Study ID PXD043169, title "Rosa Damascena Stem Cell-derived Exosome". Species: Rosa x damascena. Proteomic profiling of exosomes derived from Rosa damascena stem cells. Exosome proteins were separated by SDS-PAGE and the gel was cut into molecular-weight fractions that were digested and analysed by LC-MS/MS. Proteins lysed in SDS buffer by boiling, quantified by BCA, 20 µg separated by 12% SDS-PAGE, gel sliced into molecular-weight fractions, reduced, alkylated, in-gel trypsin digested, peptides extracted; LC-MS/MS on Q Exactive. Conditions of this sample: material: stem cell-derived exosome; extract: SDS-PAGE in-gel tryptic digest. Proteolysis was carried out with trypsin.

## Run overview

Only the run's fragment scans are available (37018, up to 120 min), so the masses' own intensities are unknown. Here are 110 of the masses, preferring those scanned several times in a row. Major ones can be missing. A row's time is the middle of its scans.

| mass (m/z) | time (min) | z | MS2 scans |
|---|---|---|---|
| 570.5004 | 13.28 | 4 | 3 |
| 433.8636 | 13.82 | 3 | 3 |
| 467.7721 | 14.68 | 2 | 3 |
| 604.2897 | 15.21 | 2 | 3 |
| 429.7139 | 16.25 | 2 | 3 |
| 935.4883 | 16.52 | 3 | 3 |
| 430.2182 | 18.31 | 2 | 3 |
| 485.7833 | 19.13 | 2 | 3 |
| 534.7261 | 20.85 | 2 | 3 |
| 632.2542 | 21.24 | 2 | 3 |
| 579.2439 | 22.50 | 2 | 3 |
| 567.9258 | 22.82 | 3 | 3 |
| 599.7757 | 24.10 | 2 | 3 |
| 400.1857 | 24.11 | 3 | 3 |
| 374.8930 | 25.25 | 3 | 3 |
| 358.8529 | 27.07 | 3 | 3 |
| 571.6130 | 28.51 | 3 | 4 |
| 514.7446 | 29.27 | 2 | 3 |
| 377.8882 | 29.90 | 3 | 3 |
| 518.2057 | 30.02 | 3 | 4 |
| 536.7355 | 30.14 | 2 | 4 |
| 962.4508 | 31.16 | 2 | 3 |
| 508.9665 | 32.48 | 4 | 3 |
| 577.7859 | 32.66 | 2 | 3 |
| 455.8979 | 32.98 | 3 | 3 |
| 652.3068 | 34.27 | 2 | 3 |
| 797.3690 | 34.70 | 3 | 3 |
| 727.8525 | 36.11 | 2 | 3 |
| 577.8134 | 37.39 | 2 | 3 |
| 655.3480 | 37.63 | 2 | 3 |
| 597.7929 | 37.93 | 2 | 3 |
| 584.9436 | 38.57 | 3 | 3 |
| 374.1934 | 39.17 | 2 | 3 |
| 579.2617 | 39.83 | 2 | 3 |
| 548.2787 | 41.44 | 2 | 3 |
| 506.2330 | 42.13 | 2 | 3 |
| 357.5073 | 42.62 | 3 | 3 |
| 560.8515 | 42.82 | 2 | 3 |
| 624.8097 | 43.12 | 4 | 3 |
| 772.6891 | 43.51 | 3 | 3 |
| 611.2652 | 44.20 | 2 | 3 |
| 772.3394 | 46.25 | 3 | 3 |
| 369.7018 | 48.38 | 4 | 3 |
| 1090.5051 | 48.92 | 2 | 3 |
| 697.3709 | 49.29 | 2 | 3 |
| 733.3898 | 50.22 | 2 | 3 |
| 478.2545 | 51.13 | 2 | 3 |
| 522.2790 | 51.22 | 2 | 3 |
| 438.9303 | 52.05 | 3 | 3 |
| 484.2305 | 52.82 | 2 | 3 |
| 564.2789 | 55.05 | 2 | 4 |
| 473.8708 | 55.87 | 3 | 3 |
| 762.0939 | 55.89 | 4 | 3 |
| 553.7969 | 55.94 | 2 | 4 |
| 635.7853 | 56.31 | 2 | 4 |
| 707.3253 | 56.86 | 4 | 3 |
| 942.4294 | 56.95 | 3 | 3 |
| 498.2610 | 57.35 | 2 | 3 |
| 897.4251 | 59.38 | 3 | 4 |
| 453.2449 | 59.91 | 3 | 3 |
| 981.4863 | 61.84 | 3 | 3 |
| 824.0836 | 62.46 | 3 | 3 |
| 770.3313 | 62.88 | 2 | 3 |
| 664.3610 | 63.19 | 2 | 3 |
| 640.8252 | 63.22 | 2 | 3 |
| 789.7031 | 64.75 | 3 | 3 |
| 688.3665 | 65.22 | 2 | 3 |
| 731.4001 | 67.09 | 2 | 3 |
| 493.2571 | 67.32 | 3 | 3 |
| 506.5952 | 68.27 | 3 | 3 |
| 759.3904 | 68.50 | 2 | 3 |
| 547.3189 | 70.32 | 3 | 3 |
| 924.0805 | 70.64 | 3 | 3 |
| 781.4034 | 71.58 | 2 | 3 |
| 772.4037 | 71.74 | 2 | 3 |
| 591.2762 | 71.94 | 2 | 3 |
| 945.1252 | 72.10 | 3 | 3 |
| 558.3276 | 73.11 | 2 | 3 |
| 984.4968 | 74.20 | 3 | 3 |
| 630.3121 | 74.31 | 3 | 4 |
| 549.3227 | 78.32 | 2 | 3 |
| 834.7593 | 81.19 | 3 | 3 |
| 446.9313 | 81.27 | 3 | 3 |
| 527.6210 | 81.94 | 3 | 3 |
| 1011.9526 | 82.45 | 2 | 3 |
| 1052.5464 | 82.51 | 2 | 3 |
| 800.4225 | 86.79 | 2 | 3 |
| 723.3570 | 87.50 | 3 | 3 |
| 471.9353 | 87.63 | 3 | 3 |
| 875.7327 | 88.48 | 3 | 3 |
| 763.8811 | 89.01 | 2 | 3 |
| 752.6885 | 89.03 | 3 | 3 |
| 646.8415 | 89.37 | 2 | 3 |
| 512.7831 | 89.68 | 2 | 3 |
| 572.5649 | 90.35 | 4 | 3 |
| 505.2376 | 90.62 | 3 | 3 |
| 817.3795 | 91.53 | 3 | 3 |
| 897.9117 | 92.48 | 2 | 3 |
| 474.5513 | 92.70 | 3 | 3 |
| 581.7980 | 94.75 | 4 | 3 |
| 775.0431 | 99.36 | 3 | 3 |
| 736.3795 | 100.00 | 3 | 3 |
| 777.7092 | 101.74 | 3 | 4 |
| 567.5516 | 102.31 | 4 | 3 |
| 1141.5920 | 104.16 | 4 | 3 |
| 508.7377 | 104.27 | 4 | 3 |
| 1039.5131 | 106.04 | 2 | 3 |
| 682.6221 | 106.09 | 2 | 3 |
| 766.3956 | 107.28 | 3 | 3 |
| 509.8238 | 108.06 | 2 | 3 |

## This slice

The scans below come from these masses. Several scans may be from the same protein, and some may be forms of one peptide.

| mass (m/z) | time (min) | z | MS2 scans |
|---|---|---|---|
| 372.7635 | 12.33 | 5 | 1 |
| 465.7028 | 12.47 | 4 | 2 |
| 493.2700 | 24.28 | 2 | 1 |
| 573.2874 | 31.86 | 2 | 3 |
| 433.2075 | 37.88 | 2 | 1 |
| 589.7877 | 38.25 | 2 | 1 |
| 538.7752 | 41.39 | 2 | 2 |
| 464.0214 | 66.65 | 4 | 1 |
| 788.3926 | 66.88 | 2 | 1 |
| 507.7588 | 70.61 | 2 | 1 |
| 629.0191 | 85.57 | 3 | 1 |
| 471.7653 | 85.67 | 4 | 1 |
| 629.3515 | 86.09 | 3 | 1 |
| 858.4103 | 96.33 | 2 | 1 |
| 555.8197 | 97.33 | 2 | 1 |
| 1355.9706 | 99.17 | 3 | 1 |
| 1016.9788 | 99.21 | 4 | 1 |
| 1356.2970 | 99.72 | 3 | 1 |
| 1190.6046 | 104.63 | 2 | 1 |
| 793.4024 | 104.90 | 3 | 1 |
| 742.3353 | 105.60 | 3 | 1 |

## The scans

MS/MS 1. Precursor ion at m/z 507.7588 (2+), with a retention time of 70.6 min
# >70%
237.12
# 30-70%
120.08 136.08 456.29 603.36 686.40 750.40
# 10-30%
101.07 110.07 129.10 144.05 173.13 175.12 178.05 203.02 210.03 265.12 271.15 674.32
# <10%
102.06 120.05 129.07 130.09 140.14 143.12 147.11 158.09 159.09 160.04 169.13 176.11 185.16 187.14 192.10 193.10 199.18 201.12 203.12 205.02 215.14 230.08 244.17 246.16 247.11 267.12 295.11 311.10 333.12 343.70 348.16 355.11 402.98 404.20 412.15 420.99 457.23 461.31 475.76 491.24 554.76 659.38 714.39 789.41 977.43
Best candidate: TYM[Oxidation]FPLAR
Confidence: very strong, 99%
Fragment assignments: imm F at 120.08; imm Y at 136.08; y1-NH3 at 158.09; y1 at 175.12; a2 at 237.12; y2 at 246.16; b2-H2O at 247.11; b2 at 265.12; internal M[Oxidation]F-CO at 267.12; internal M[Oxidation]F at 295.11; internal YM[Oxidation] at 311.10; b3-CH4SO at 348.16; b3 at 412.15; y4 at 456.29; y7²⁺ at 457.23; precursor-CH4SO²⁺ at 475.76; y5 at 603.36; y6-CH4SO at 686.40; y6 at 750.40

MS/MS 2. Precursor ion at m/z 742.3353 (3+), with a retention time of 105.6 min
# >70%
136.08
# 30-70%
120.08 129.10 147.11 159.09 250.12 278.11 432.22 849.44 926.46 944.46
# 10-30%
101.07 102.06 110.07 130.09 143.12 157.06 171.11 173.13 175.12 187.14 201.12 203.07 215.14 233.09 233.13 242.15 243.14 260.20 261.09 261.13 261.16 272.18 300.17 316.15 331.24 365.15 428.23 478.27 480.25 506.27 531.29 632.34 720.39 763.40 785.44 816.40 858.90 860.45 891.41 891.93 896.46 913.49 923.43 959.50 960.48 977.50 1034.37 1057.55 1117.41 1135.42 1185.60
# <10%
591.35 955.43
Best candidate: SDLEMQYETLQEELM[Oxidation]ALK with a potassium ion in place of a proton (+37.956 Da); the site is not settled
Confidence: strong, 90%
Fragment assignments: imm Q at 101.07; imm E at 102.06; y1-H2O at 129.10; y1-NH3 at 130.09; imm Y at 136.08; y1 at 147.11; b2 at 203.07; y2 at 260.20; b3 at 316.15; y3 at 331.24; y4 at 478.27; y8-H2O²⁺ at 480.25; y5 at 591.35; y6 at 720.39; y7 at 849.44; y15²⁺ at 955.43; y8-H2O at 959.50; y8-NH3 at 960.48; y8 at 977.50; b8 at 1034.37; b9-H2O at 1117.41; b9 at 1135.42

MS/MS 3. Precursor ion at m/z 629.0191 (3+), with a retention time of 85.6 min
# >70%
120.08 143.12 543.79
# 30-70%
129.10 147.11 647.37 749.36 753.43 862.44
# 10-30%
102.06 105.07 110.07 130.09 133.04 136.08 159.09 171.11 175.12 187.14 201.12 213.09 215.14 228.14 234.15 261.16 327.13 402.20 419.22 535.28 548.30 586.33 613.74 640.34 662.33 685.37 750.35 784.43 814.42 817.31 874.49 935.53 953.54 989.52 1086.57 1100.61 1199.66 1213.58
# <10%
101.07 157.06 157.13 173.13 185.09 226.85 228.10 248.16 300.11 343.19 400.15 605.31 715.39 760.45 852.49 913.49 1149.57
Best candidate: ASIRPDIVTFVHSNISK picked at isotope +1
Confidence: very strong, 99%
Fragment assignments: imm H at 110.07; imm F at 120.08; y1-H2O at 129.10; y1-NH3 at 130.09; y1 at 147.11; y2 at 234.15; y6²⁺ at 343.19; internal SNIS at 402.20; y5 at 548.30; b6 at 640.34; y6 at 685.37; b7 at 753.43; y7 at 784.43; b8 at 852.49; y8-H2O at 913.49; b9-H2O at 935.53; b9 at 953.54; b10 at 1100.61; b11 at 1199.66

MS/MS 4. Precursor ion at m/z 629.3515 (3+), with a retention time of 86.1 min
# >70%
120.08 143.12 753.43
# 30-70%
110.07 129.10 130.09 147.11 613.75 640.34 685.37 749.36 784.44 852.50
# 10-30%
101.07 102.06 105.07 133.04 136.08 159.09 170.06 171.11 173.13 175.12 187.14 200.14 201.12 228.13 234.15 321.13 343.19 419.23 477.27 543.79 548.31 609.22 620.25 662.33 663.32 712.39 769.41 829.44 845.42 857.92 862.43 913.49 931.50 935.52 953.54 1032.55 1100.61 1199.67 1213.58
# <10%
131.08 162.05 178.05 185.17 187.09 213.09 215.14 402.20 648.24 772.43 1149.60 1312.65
Best candidate: ASIRPDIVTFVHSNISK picked at isotope +2
Confidence: very strong, 99%
Fragment assignments: imm H at 110.07; imm F at 120.08; y1-H2O at 129.10; y1-NH3 at 130.09; a2 at 131.08; y1 at 147.11; internal SI-CO at 173.13; internal NI-CO at 200.14; internal SI at 201.12; internal PD at 213.09; internal NI at 228.13; y2 at 234.15; y6²⁺ at 343.19; internal SNIS at 402.20; b9²⁺ at 477.27; y5 at 548.31; b6 at 640.34; y6 at 685.37; b13²⁺ at 712.39; b7 at 753.43; b14²⁺ at 769.41; y7 at 784.44; b8 at 852.50; y8-H2O at 913.49; y8 at 931.50; b9-H2O at 935.52; b9 at 953.54; y9 at 1032.55; b10 at 1100.61; b11 at 1199.67

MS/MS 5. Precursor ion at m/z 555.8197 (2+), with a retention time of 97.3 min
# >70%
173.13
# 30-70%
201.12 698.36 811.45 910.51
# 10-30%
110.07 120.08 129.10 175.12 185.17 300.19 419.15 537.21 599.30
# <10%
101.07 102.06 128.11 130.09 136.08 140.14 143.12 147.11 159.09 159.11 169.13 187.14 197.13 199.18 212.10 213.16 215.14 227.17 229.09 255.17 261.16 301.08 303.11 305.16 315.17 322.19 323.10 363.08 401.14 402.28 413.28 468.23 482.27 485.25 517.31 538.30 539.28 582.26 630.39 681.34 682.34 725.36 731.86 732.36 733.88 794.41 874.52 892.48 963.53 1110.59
Best candidate: SLVLVNYFR
Confidence: very strong, 99%
Fragment assignments: imm F at 120.08; imm Y at 136.08; a2 at 173.13; y1 at 175.12; internal LV-CO at 185.17; b2 at 201.12; internal LV at 213.16; b3 at 300.19; y2-NH3 at 305.16; y2 at 322.19; b4 at 413.28; y3-NH3 at 468.23; y3 at 485.25; y4-NH3 at 582.26; y4 at 599.30; y5-NH3 at 681.34; y5 at 698.36; y6 at 811.45; y7 at 910.51

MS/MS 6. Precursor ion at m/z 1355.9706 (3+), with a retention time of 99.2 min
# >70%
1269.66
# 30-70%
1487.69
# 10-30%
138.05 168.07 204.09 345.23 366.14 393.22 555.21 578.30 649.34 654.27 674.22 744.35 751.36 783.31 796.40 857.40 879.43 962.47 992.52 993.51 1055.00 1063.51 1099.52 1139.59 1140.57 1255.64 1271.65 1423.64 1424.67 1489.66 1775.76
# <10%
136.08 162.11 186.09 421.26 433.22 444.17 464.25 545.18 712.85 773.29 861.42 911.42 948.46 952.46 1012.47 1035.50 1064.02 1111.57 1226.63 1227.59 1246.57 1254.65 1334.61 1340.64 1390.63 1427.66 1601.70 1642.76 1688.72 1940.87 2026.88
Best candidate: GLLHSDQQLFSGGSTNAQVNAYSSNPGSFSTDFANAM[Oxidation]VK picked at isotope +2
Confidence: strong, 95%
Fragment assignments: imm Y at 136.08; internal NA at 186.09; y3 at 393.22; b4 at 421.26; y4 at 464.25; y5 at 578.30; y6 at 649.34; y14²⁺ at 744.35; b7 at 751.36; y7 at 796.40; b17²⁺ at 857.40; b8-H2O at 861.42; b8 at 879.43; y8 at 911.42; b19-NH3²⁺ at 962.47; b9 at 992.52; y9 at 1012.47; b21-NH3²⁺ at 1055.00; b21²⁺ at 1063.51; y10 at 1099.52; b10 at 1139.59; b11 at 1226.63; y11 at 1246.57; b13 at 1340.64; y13 at 1390.63; y14 at 1487.69; y15 at 1601.70; b16 at 1642.76; y17 at 1775.76

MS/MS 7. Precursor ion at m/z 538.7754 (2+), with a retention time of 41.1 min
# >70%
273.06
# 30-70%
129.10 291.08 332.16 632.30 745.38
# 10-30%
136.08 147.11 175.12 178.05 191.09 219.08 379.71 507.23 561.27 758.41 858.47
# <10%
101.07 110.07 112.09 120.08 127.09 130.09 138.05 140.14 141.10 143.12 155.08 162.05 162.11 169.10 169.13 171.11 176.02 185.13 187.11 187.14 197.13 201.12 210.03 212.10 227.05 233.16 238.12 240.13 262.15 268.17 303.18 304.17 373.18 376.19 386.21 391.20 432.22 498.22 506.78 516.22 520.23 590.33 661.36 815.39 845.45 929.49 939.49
Best candidate: M[Oxidation]ALLAEEQR
Confidence: very strong, 99%
Fragment assignments: imm Q at 101.07; imm R-NH3 at 112.09; b2-CH4SO at 155.08; y1 at 175.12; a2 at 191.09; b2 at 219.08; b3-CH4SO at 268.17; y2 at 303.18; a3 at 304.17; b3 at 332.16; y3 at 432.22; precursor-CH4SO²⁺ at 506.78; y4 at 561.27; y5 at 632.30; y6 at 745.38; y7 at 858.47

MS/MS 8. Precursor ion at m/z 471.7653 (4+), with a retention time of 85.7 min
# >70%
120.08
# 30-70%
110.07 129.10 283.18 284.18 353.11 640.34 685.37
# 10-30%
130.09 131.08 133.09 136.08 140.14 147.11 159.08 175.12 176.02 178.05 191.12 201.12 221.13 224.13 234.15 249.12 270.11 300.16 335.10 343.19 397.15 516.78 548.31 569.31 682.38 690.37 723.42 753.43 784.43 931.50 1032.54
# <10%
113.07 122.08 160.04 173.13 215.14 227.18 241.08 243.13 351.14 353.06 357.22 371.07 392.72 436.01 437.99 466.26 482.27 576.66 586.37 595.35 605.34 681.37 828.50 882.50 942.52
Best candidate: ASIRPDIVTFVHSNISK
Confidence: very strong, 99%
Fragment assignments: imm H at 110.07; imm F at 120.08; y1-H2O at 129.10; y1-NH3 at 130.09; a2 at 131.08; y1 at 147.11; b2 at 159.08; internal SI-CO at 173.13; internal SI at 201.12; internal TF-CO at 221.13; y2 at 234.15; internal TF at 249.12; y6²⁺ at 343.19; y7²⁺ at 392.72; y8²⁺ at 466.26; internal IRPD at 482.27; y9²⁺ at 516.78; y5 at 548.31; b6 at 640.34; y6 at 685.37; b7 at 753.43; y7 at 784.43; y8 at 931.50; precursor²⁺ at 942.52; y9 at 1032.54

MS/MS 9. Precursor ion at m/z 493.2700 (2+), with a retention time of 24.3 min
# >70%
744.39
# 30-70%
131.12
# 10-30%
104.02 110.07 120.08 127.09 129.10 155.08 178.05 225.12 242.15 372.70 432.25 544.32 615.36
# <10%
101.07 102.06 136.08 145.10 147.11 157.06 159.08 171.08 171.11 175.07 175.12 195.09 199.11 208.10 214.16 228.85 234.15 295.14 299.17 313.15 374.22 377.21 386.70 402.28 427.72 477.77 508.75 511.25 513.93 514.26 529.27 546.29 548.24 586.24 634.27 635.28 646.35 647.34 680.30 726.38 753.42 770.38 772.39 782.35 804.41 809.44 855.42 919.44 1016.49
Best candidate: IQPTNPTSK
Confidence: strong, 95%
Fragment assignments: imm Q at 101.07; y1-H2O at 129.10; y1 at 147.11; a2 at 214.16; b2-NH3 at 225.12; y2 at 234.15; b2 at 242.15; internal PTN-H2O at 295.14; internal PTN at 313.15; y7²⁺ at 372.70; y8-H2O²⁺ at 427.72; y4 at 432.25; internal PTNPT at 511.25; y5-NH3 at 529.27; y5 at 546.29; y6 at 647.34; y7-H2O at 726.38; y7 at 744.39; y8-NH3 at 855.42

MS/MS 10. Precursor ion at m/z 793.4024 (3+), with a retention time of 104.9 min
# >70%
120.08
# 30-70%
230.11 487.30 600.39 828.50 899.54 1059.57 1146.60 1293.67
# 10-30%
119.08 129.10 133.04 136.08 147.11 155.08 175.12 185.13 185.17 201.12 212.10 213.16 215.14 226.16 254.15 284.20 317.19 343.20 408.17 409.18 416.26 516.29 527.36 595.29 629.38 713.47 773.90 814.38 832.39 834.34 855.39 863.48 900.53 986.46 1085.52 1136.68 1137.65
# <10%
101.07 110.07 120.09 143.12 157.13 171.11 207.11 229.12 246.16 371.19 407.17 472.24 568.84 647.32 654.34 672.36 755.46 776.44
Best candidate: TQLESLC[Carbamidomethyl]PGVFSC[Carbamidomethyl]ADILAVAAR
Confidence: very strong, 99%
Fragment assignments: imm Q at 101.07; imm F at 120.08; imm C(cam) at 133.04; internal AV-CO at 143.12; internal PG at 155.08; internal LA-CO at 157.13; internal AV at 171.11; y1 at 175.12; internal LA at 185.13; internal SL at 201.12; b2-H2O at 212.10; internal DI at 229.12; b2 at 230.11; y2 at 246.16; internal PGV at 254.15; internal LAV at 284.20; y3 at 317.19; b3 at 343.20; internal QLE at 371.19; y4 at 416.26; b4 at 472.24; y5 at 487.30; y6 at 600.39; b6-H2O at 654.34; b6 at 672.36; y7 at 713.47; y15²⁺ at 773.90; b7-H2O at 814.38; y8 at 828.50; b7 at 832.39; y9 at 899.54; b9 at 986.46; y10 at 1059.57; b10 at 1085.52; y11 at 1146.60; y12 at 1293.67

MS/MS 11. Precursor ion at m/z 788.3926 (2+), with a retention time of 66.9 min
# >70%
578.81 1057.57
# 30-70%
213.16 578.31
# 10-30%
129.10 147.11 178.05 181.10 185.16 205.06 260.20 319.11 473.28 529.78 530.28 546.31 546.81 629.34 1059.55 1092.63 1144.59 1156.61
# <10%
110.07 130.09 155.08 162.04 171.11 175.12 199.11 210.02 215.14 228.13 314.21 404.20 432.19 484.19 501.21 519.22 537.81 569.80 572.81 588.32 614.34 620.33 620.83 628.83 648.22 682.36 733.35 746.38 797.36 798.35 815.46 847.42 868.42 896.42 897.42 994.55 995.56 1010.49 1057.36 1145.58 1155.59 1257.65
Best candidate: M[Oxidation]GNLSPLTGTN[Deamidated]GQIR
Confidence: very strong, 98%
Fragment assignments: y1 at 175.12; b2 at 205.06; b3 at 319.11; a4 at 404.20; b4 at 432.19; y4 at 473.28; b5-H2O at 501.21; b5 at 519.22; y12-NH3²⁺ at 620.83; y7 at 746.38; y8 at 847.42; y10 at 1057.57; y11 at 1144.59

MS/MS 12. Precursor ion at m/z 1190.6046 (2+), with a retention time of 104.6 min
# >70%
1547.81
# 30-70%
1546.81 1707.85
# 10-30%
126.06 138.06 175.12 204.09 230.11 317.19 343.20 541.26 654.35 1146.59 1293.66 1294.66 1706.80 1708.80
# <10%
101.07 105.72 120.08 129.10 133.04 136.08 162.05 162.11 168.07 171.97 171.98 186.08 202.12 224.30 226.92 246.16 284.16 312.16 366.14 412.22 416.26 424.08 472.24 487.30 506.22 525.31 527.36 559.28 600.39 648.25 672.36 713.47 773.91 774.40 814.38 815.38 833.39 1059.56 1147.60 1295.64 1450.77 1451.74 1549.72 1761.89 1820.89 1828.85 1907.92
Best candidate: TQLESLC[Carbamidomethyl]PGVFSC[Carbamidomethyl]ADILAVAAR picked at isotope +2
Confidence: very strong, 99%
Fragment assignments: imm Q at 101.07; imm F at 120.08; imm C(cam) at 133.04; y1 at 175.12; a2 at 202.12; b2 at 230.11; y2 at 246.16; y3 at 317.19; b3 at 343.20; y4 at 416.26; b4 at 472.24; y5 at 487.30; b5-H2O at 541.26; b5 at 559.28; y6 at 600.39; b6-H2O at 654.35; b6 at 672.36; y7 at 713.47; y15²⁺ at 773.91; b7-H2O at 814.38; b7-H2O+i at 815.38; y10 at 1059.56; y11 at 1146.59; y12 at 1293.66; y12+i at 1294.66; y15 at 1546.81; y15+i at 1547.81

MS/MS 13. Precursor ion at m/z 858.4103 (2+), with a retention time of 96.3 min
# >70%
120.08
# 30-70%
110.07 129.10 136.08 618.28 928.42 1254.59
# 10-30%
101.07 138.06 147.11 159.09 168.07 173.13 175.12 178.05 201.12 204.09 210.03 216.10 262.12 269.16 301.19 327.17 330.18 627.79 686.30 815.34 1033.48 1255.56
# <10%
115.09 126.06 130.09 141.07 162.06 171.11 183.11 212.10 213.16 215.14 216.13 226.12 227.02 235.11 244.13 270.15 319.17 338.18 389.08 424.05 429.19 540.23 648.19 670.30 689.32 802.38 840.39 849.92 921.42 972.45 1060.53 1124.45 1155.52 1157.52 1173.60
Best candidate: LSFNPTQLEEQC[Carbamidomethyl]HI
Confidence: strong, 95%
Fragment assignments: imm Q at 101.07; imm H at 110.07; imm F at 120.08; a2 at 173.13; b2-H2O at 183.11; b2 at 201.12; y2 at 269.16; internal PTQ at 327.17; b3-H2O at 330.18; y3 at 429.19; y4-NH3 at 540.23; y10²⁺ at 627.79; y5 at 686.30; y6 at 815.34; y7 at 928.42; y9 at 1157.52; y10 at 1254.59

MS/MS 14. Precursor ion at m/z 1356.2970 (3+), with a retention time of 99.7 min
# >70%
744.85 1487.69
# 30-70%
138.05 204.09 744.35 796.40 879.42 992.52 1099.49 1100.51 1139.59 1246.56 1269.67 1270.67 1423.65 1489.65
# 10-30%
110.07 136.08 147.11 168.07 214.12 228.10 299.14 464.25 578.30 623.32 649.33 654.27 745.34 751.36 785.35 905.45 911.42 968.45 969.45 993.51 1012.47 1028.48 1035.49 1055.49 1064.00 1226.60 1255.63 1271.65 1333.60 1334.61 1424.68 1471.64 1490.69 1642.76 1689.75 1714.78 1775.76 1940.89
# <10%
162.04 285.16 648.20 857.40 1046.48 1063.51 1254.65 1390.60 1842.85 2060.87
Best candidate: GLLHSDQQLFSGGSTN[Deamidated]AQVNAYSSNPGSFSTDFANAM[Oxidation]VK picked at isotope +2
Confidence: weak, 45%
Also possible: GLLHSDQQLFSGGSTNAQ[Deamidated]VNAYSSNPGSFSTDFANAM[Oxidation]VK picked at isotope +2 (very weak, 30%); GLLHSDQQLFSGGSTNAQVN[Deamidated]AYSSNPGSFSTDFANAM[Oxidation]VK picked at isotope +2 (very weak, 10%)
Fragment assignments, taking the likeliest candidate: imm H at 110.07; imm Y at 136.08; y1 at 147.11; internal VN at 214.12; internal VNA at 285.16; internal SNP at 299.14; y4 at 464.25; y5 at 578.30; b6 at 623.32; y6 at 649.33; y14²⁺ at 744.35; y14²⁺+i at 744.85; b7 at 751.36; y7 at 796.40; b8 at 879.42; y8 at 911.42; b9 at 992.52; y9 at 1012.47; b20²⁺ at 1028.48; b21-NH3²⁺ at 1055.49; b21²⁺ at 1064.00; y10 at 1099.49; b10 at 1139.59; b11 at 1226.60; y11 at 1246.56; y12 at 1333.60; y12+i at 1334.61; y14 at 1487.69; b17 at 1714.78; y17 at 1775.76; b18 at 1842.85

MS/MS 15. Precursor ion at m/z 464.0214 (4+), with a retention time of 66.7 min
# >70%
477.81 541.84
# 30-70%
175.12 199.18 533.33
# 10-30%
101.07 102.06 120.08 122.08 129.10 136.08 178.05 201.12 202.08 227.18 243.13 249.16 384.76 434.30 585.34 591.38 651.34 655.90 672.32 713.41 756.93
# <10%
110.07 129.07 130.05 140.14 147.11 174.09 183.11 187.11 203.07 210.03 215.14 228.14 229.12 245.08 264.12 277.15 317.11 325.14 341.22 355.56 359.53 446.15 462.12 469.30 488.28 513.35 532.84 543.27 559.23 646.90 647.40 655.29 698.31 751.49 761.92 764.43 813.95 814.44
Best candidate: IINSDEVQSVVRPIKR
Confidence: very strong, 99%
Fragment assignments: imm Q at 101.07; imm E at 102.06; internal NS-CO at 174.09; y1 at 175.12; internal SV at 187.11; a2 at 199.18; internal EV-CO at 201.12; internal NS at 202.08; internal SD at 203.07; b2 at 227.18; internal IN at 228.14; internal EV at 229.12; internal DE at 245.08; internal NSD at 317.11; b3 at 341.22; y6²⁺ at 384.76; y7²⁺ at 434.30; internal NSDE at 446.15; y8-NH3²⁺ at 469.30; y8²⁺ at 477.81; y4 at 513.35; y9-H2O²⁺ at 532.84; y9-NH3²⁺ at 533.33; y9²⁺ at 541.84; b5 at 543.27; y10²⁺ at 591.38; y11-H2O²⁺ at 646.90; y11-H2O²⁺+i at 647.40; b6-NH3 at 655.29; y11²⁺ at 655.90; b6 at 672.32; y12²⁺ at 713.41; y6-NH3 at 751.49; y13²⁺ at 756.93; y14²⁺ at 813.95

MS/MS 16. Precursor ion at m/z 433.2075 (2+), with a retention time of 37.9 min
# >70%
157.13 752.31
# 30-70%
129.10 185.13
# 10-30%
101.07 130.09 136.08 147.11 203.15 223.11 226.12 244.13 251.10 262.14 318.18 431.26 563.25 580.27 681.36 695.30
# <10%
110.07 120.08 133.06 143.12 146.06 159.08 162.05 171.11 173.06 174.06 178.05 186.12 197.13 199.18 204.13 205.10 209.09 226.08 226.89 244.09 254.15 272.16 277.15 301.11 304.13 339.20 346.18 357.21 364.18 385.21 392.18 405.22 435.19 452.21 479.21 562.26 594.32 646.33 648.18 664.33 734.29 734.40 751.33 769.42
Best candidate: LGFGDNDK
Confidence: weak, 60%
Fragment assignments: imm F at 120.08; y1-H2O at 129.10; y1-NH3 at 130.09; a2 at 143.12; y1 at 147.11; b2 at 171.11; y2-H2O at 244.13; y2 at 262.14; b3 at 318.18; y6 at 695.30; y7 at 752.31

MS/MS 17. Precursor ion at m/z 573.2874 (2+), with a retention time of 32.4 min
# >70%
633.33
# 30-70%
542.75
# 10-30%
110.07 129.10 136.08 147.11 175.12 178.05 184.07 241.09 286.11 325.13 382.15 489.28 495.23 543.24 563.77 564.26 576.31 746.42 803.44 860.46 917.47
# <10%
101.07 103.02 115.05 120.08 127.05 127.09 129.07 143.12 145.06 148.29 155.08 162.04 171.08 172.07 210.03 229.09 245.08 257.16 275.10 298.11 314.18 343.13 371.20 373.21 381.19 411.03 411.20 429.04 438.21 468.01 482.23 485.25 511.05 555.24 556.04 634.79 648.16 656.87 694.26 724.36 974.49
Best candidate: GGGNGNKQSAQK
Confidence: moderate, 65%
Fragment assignments: imm Q at 101.07; b2 at 115.05; y1-H2O at 129.10; y1 at 147.11; b3 at 172.07; y2-H2O at 257.16; b4 at 286.11; b5-H2O at 325.13; b5 at 343.13; y7 at 803.44; y8 at 860.46; y9 at 974.49

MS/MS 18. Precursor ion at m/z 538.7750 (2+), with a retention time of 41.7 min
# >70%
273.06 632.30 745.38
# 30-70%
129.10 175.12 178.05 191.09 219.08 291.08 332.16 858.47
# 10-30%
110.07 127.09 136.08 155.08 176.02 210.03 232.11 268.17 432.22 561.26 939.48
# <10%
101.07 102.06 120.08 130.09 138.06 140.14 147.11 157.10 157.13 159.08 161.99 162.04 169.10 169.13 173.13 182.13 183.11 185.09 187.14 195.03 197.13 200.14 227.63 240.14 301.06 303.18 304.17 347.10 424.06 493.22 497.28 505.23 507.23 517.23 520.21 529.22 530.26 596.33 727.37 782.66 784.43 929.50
Same precursor as scan 7. Shared peaks include scan 7's b3, y1, y2, y3, y4, y5, y6 and y7.
Best candidate: M[Oxidation]ALLAEEQR
Confidence: very strong, 99%
Fragment assignments: imm Q at 101.07; imm E at 102.06; b2-CH4SO at 155.08; y1 at 175.12; a2 at 191.09; b2 at 219.08; b3-CH4SO at 268.17; y2 at 303.18; a3 at 304.17; b3 at 332.16; y3 at 432.22; precursor-NH3²⁺ at 530.26; y4 at 561.26; y5 at 632.30; y6-H2O at 727.37; y6 at 745.38; y7 at 858.47; y8 at 929.50

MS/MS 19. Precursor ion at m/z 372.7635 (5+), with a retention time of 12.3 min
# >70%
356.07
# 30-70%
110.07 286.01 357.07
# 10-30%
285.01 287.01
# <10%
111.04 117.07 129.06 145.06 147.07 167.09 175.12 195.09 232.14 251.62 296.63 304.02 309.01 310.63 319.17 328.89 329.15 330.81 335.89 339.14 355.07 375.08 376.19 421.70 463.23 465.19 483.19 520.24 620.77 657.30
Best candidate: HGSGSGHSSSHGQHGSGSGR
Confidence: very strong, 99%
Fragment assignments: imm H at 110.07; a2 at 167.09; y1 at 175.12; b2 at 195.09; y2 at 232.14; y6-H2O²⁺ at 251.62; b7²⁺ at 310.63; y3 at 319.17; y7²⁺ at 329.15; b4 at 339.14; y4 at 376.19; y9²⁺ at 421.70; y5 at 463.23; b6-H2O at 465.19; b6 at 483.19; y6 at 520.24; y13²⁺ at 620.77; y7 at 657.30

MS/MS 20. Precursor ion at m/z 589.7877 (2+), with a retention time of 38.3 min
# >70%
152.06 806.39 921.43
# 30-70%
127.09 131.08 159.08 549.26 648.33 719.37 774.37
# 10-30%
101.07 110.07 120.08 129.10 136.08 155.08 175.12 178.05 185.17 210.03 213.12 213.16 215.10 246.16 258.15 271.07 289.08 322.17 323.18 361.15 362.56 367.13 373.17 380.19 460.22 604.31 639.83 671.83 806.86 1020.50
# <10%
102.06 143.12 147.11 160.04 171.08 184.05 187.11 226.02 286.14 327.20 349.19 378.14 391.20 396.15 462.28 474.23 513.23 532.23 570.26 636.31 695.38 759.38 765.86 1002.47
Best candidate: SAVDSAVSSEAR
Confidence: very strong, 99%
Fragment assignments: imm E at 102.06; a2 at 131.08; b2 at 159.08; y1 at 175.12; internal VS at 187.11; internal VD at 215.10; y2 at 246.16; b3 at 258.15; internal AVD at 286.14; b4 at 373.17; b6-H2O at 513.23; y5 at 549.26; y6 at 648.33; y7 at 719.37; y9 at 921.43; y10 at 1020.50

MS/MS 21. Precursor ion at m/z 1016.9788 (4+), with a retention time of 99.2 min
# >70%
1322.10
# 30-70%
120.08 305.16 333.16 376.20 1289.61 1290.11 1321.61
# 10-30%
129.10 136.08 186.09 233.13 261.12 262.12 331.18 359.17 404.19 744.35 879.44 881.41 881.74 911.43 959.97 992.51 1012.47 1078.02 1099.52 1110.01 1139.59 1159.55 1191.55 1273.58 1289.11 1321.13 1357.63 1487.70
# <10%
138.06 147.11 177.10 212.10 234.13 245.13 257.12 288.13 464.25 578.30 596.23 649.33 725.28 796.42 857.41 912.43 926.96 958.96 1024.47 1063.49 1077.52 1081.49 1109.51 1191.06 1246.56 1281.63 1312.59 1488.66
Best candidate: GLLHSDQQLFSGGSTNAQVNAYSSNPGSFSTDFANAM[Oxidation]VK picked at isotope +1
Confidence: strong, 85%
Fragment assignments: imm F at 120.08; y1-H2O at 129.10; imm Y at 136.08; y1 at 147.11; internal ANA at 257.12; internal FAN at 333.16; internal FANA at 404.19; y4 at 464.25; y5 at 578.30; y6 at 649.33; y14²⁺ at 744.35; y7 at 796.42; b17²⁺ at 857.41; b8 at 879.44; y8 at 911.43; b18-H2O²⁺ at 912.43; b9 at 992.51; y9 at 1012.47; y10-H2O at 1081.49; y10 at 1099.52; b10 at 1139.59; y11 at 1246.56; b25²⁺ at 1289.11; b25²⁺+i at 1289.61; b25²⁺+2i at 1290.11; b27-NH3²⁺ at 1357.63; y14 at 1487.70

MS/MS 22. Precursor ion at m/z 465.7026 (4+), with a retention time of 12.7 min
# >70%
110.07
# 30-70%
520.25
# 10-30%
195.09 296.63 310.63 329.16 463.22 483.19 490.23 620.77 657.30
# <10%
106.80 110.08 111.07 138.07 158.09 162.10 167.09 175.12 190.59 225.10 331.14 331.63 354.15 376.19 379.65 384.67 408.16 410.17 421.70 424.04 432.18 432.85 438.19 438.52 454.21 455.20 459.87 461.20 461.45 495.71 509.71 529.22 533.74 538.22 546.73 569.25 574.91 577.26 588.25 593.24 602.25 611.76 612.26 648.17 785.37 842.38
Same neutral mass as scan 19, in a different charge state and at about the same time. The peaks in common include that scan's y1, y4, y5, y6, y7, y7²⁺, y9²⁺ and y13²⁺.
Best candidate: HGSGSGHSSSHGQHGSGSGR
Confidence: very strong, 99%
Fragment assignments: imm H at 110.07; y1-NH3 at 158.09; a2 at 167.09; y1 at 175.12; b2 at 195.09; internal HS at 225.10; b7²⁺ at 310.63; y7²⁺ at 329.16; b8²⁺ at 354.15; y4 at 376.19; y8-NH3²⁺ at 384.67; b5-H2O at 408.16; y9²⁺ at 421.70; a6 at 455.20; y14³⁺ at 459.87; precursor-H2O⁴⁺ at 461.20; precursor-NH3⁴⁺ at 461.45; y5 at 463.22; b6 at 483.19; y10²⁺ at 490.23; b11²⁺ at 509.71; y6 at 520.25; b12-H2O²⁺ at 529.22; y11²⁺ at 533.74; b12²⁺ at 538.22; y19³⁺ at 574.91; y12²⁺ at 577.26; b13-H2O²⁺ at 593.24; b13²⁺ at 602.25; y13-H2O²⁺ at 611.76; y13-NH3²⁺ at 612.26; y13²⁺ at 620.77; y7 at 657.30; y8 at 785.37; y9 at 842.38

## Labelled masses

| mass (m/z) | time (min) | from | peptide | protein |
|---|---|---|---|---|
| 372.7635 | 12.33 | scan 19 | HGSGSGHSSSHGQHGSGSGR | - |
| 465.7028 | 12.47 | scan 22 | HGSGSGHSSSHGQHGSGSGR | - |
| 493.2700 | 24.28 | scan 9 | IQPTNPTSK | Putative PLC-like phosphodiesterase, TIM beta/alpha-barrel domain-containing protein (A0A2P6RNK1) |
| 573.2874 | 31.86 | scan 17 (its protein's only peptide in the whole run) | GGGNGNKQSAQK (uncertain) | peptide-methionine (S)-S-oxide reductase (A0A2P6P5D1), if the peptide is right (rests on one peptide) |
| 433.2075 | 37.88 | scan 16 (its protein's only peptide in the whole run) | LGFGDNDK (uncertain) | Putative regulator of chromosome condensation 1/beta-lactamase-inhibitor protein II (A0A2P6S383), if the peptide is right (rests on one peptide) |
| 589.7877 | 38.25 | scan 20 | SAVDSAVSSEAR | Peroxidase (A0A2P6R8H8) |
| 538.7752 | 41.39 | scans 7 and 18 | M[Oxidation]ALLAEEQR | 60S ribosomal protein L4 (A0A2P6PQT1) |
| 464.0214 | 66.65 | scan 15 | IINSDEVQSVVRPIKR | 60S ribosomal protein L4 (A0A2P6PQT1) |
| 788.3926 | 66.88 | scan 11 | M[Oxidation]GNLSPLTGTN[Deamidated]GQIR | Peroxidase (A0A2P6R8H8) |
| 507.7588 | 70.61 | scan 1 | TYM[Oxidation]FPLAR | Putative PLC-like phosphodiesterase, TIM beta/alpha-barrel domain-containing protein (A0A2P6RNK1) |
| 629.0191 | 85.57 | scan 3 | ASIRPDIVTFVHSNISK picked at isotope +1 | 60S ribosomal protein L4 (A0A2P6PQT1) |
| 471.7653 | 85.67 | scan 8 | ASIRPDIVTFVHSNISK | 60S ribosomal protein L4 (A0A2P6PQT1) |
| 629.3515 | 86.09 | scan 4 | ASIRPDIVTFVHSNISK picked at isotope +2 | 60S ribosomal protein L4 (A0A2P6PQT1) |
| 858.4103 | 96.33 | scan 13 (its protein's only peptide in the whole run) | LSFNPTQLEEQC[Carbamidomethyl]HI | LGB of Bos taurus, a contaminant (rests on one peptide) |
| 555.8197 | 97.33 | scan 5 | SLVLVNYFR | Putative PLC-like phosphodiesterase, TIM beta/alpha-barrel domain-containing protein (A0A2P6RNK1) |
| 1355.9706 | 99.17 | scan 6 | GLLHSDQQLFSGGSTNAQVNAYSSNPGSFSTDFANAM[Oxidation]VK picked at isotope +2 | Peroxidase (A0A2P6R8H8) |
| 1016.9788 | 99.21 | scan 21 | GLLHSDQQLFSGGSTNAQVNAYSSNPGSFSTDFANAM[Oxidation]VK picked at isotope +1 | Peroxidase (A0A2P6R8H8) |
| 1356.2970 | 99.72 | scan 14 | GLLHSDQQLFSGGSTN[Deamidated]AQVNAYSSNPGSFSTDFANAM[Oxidation]VK picked at isotope +2 (uncertain) | Peroxidase (A0A2P6R8H8) |
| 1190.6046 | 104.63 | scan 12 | TQLESLC[Carbamidomethyl]PGVFSC[Carbamidomethyl]ADILAVAAR picked at isotope +2 | Peroxidase (A0A2P6R8H8) |
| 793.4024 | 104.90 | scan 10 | TQLESLC[Carbamidomethyl]PGVFSC[Carbamidomethyl]ADILAVAAR | Peroxidase (A0A2P6R8H8) |
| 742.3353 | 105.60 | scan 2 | SDLEMQYETLQEELM[Oxidation]ALK and a potassium ion in place of a proton (+37.956 Da), position not fixed by the fragments | - |

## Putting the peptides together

- Scans 1, 5 and 9: 3 peptides of Putative PLC-like phosphodiesterase, TIM beta/alpha-barrel domain-containing protein (RchiOBHm_Chr2g0105901, A0A2P6RNK1, Rosa chinensis). These scans cover residues 60-68, 194-201 and 274-282 of its 416 residues.
- Scans 3, 4, 7, 8, 15 and 18: 3 peptides of 60S ribosomal protein L4 (RchiOBHm_Chr6g0270851, A0A2P6PQT1, Rosa chinensis). These scans cover residues 36-52, 299-314 and 345-353 of its 407 residues.
- Scans 6, 10, 11, 12, 14, 20 and 21: 4 peptides of Peroxidase (RchiOBHm_Chr3g0461001, A0A2P6R8H8, Rosa chinensis). These scans cover residues 43-54, 106-127 and 255-308 of its 315 residues.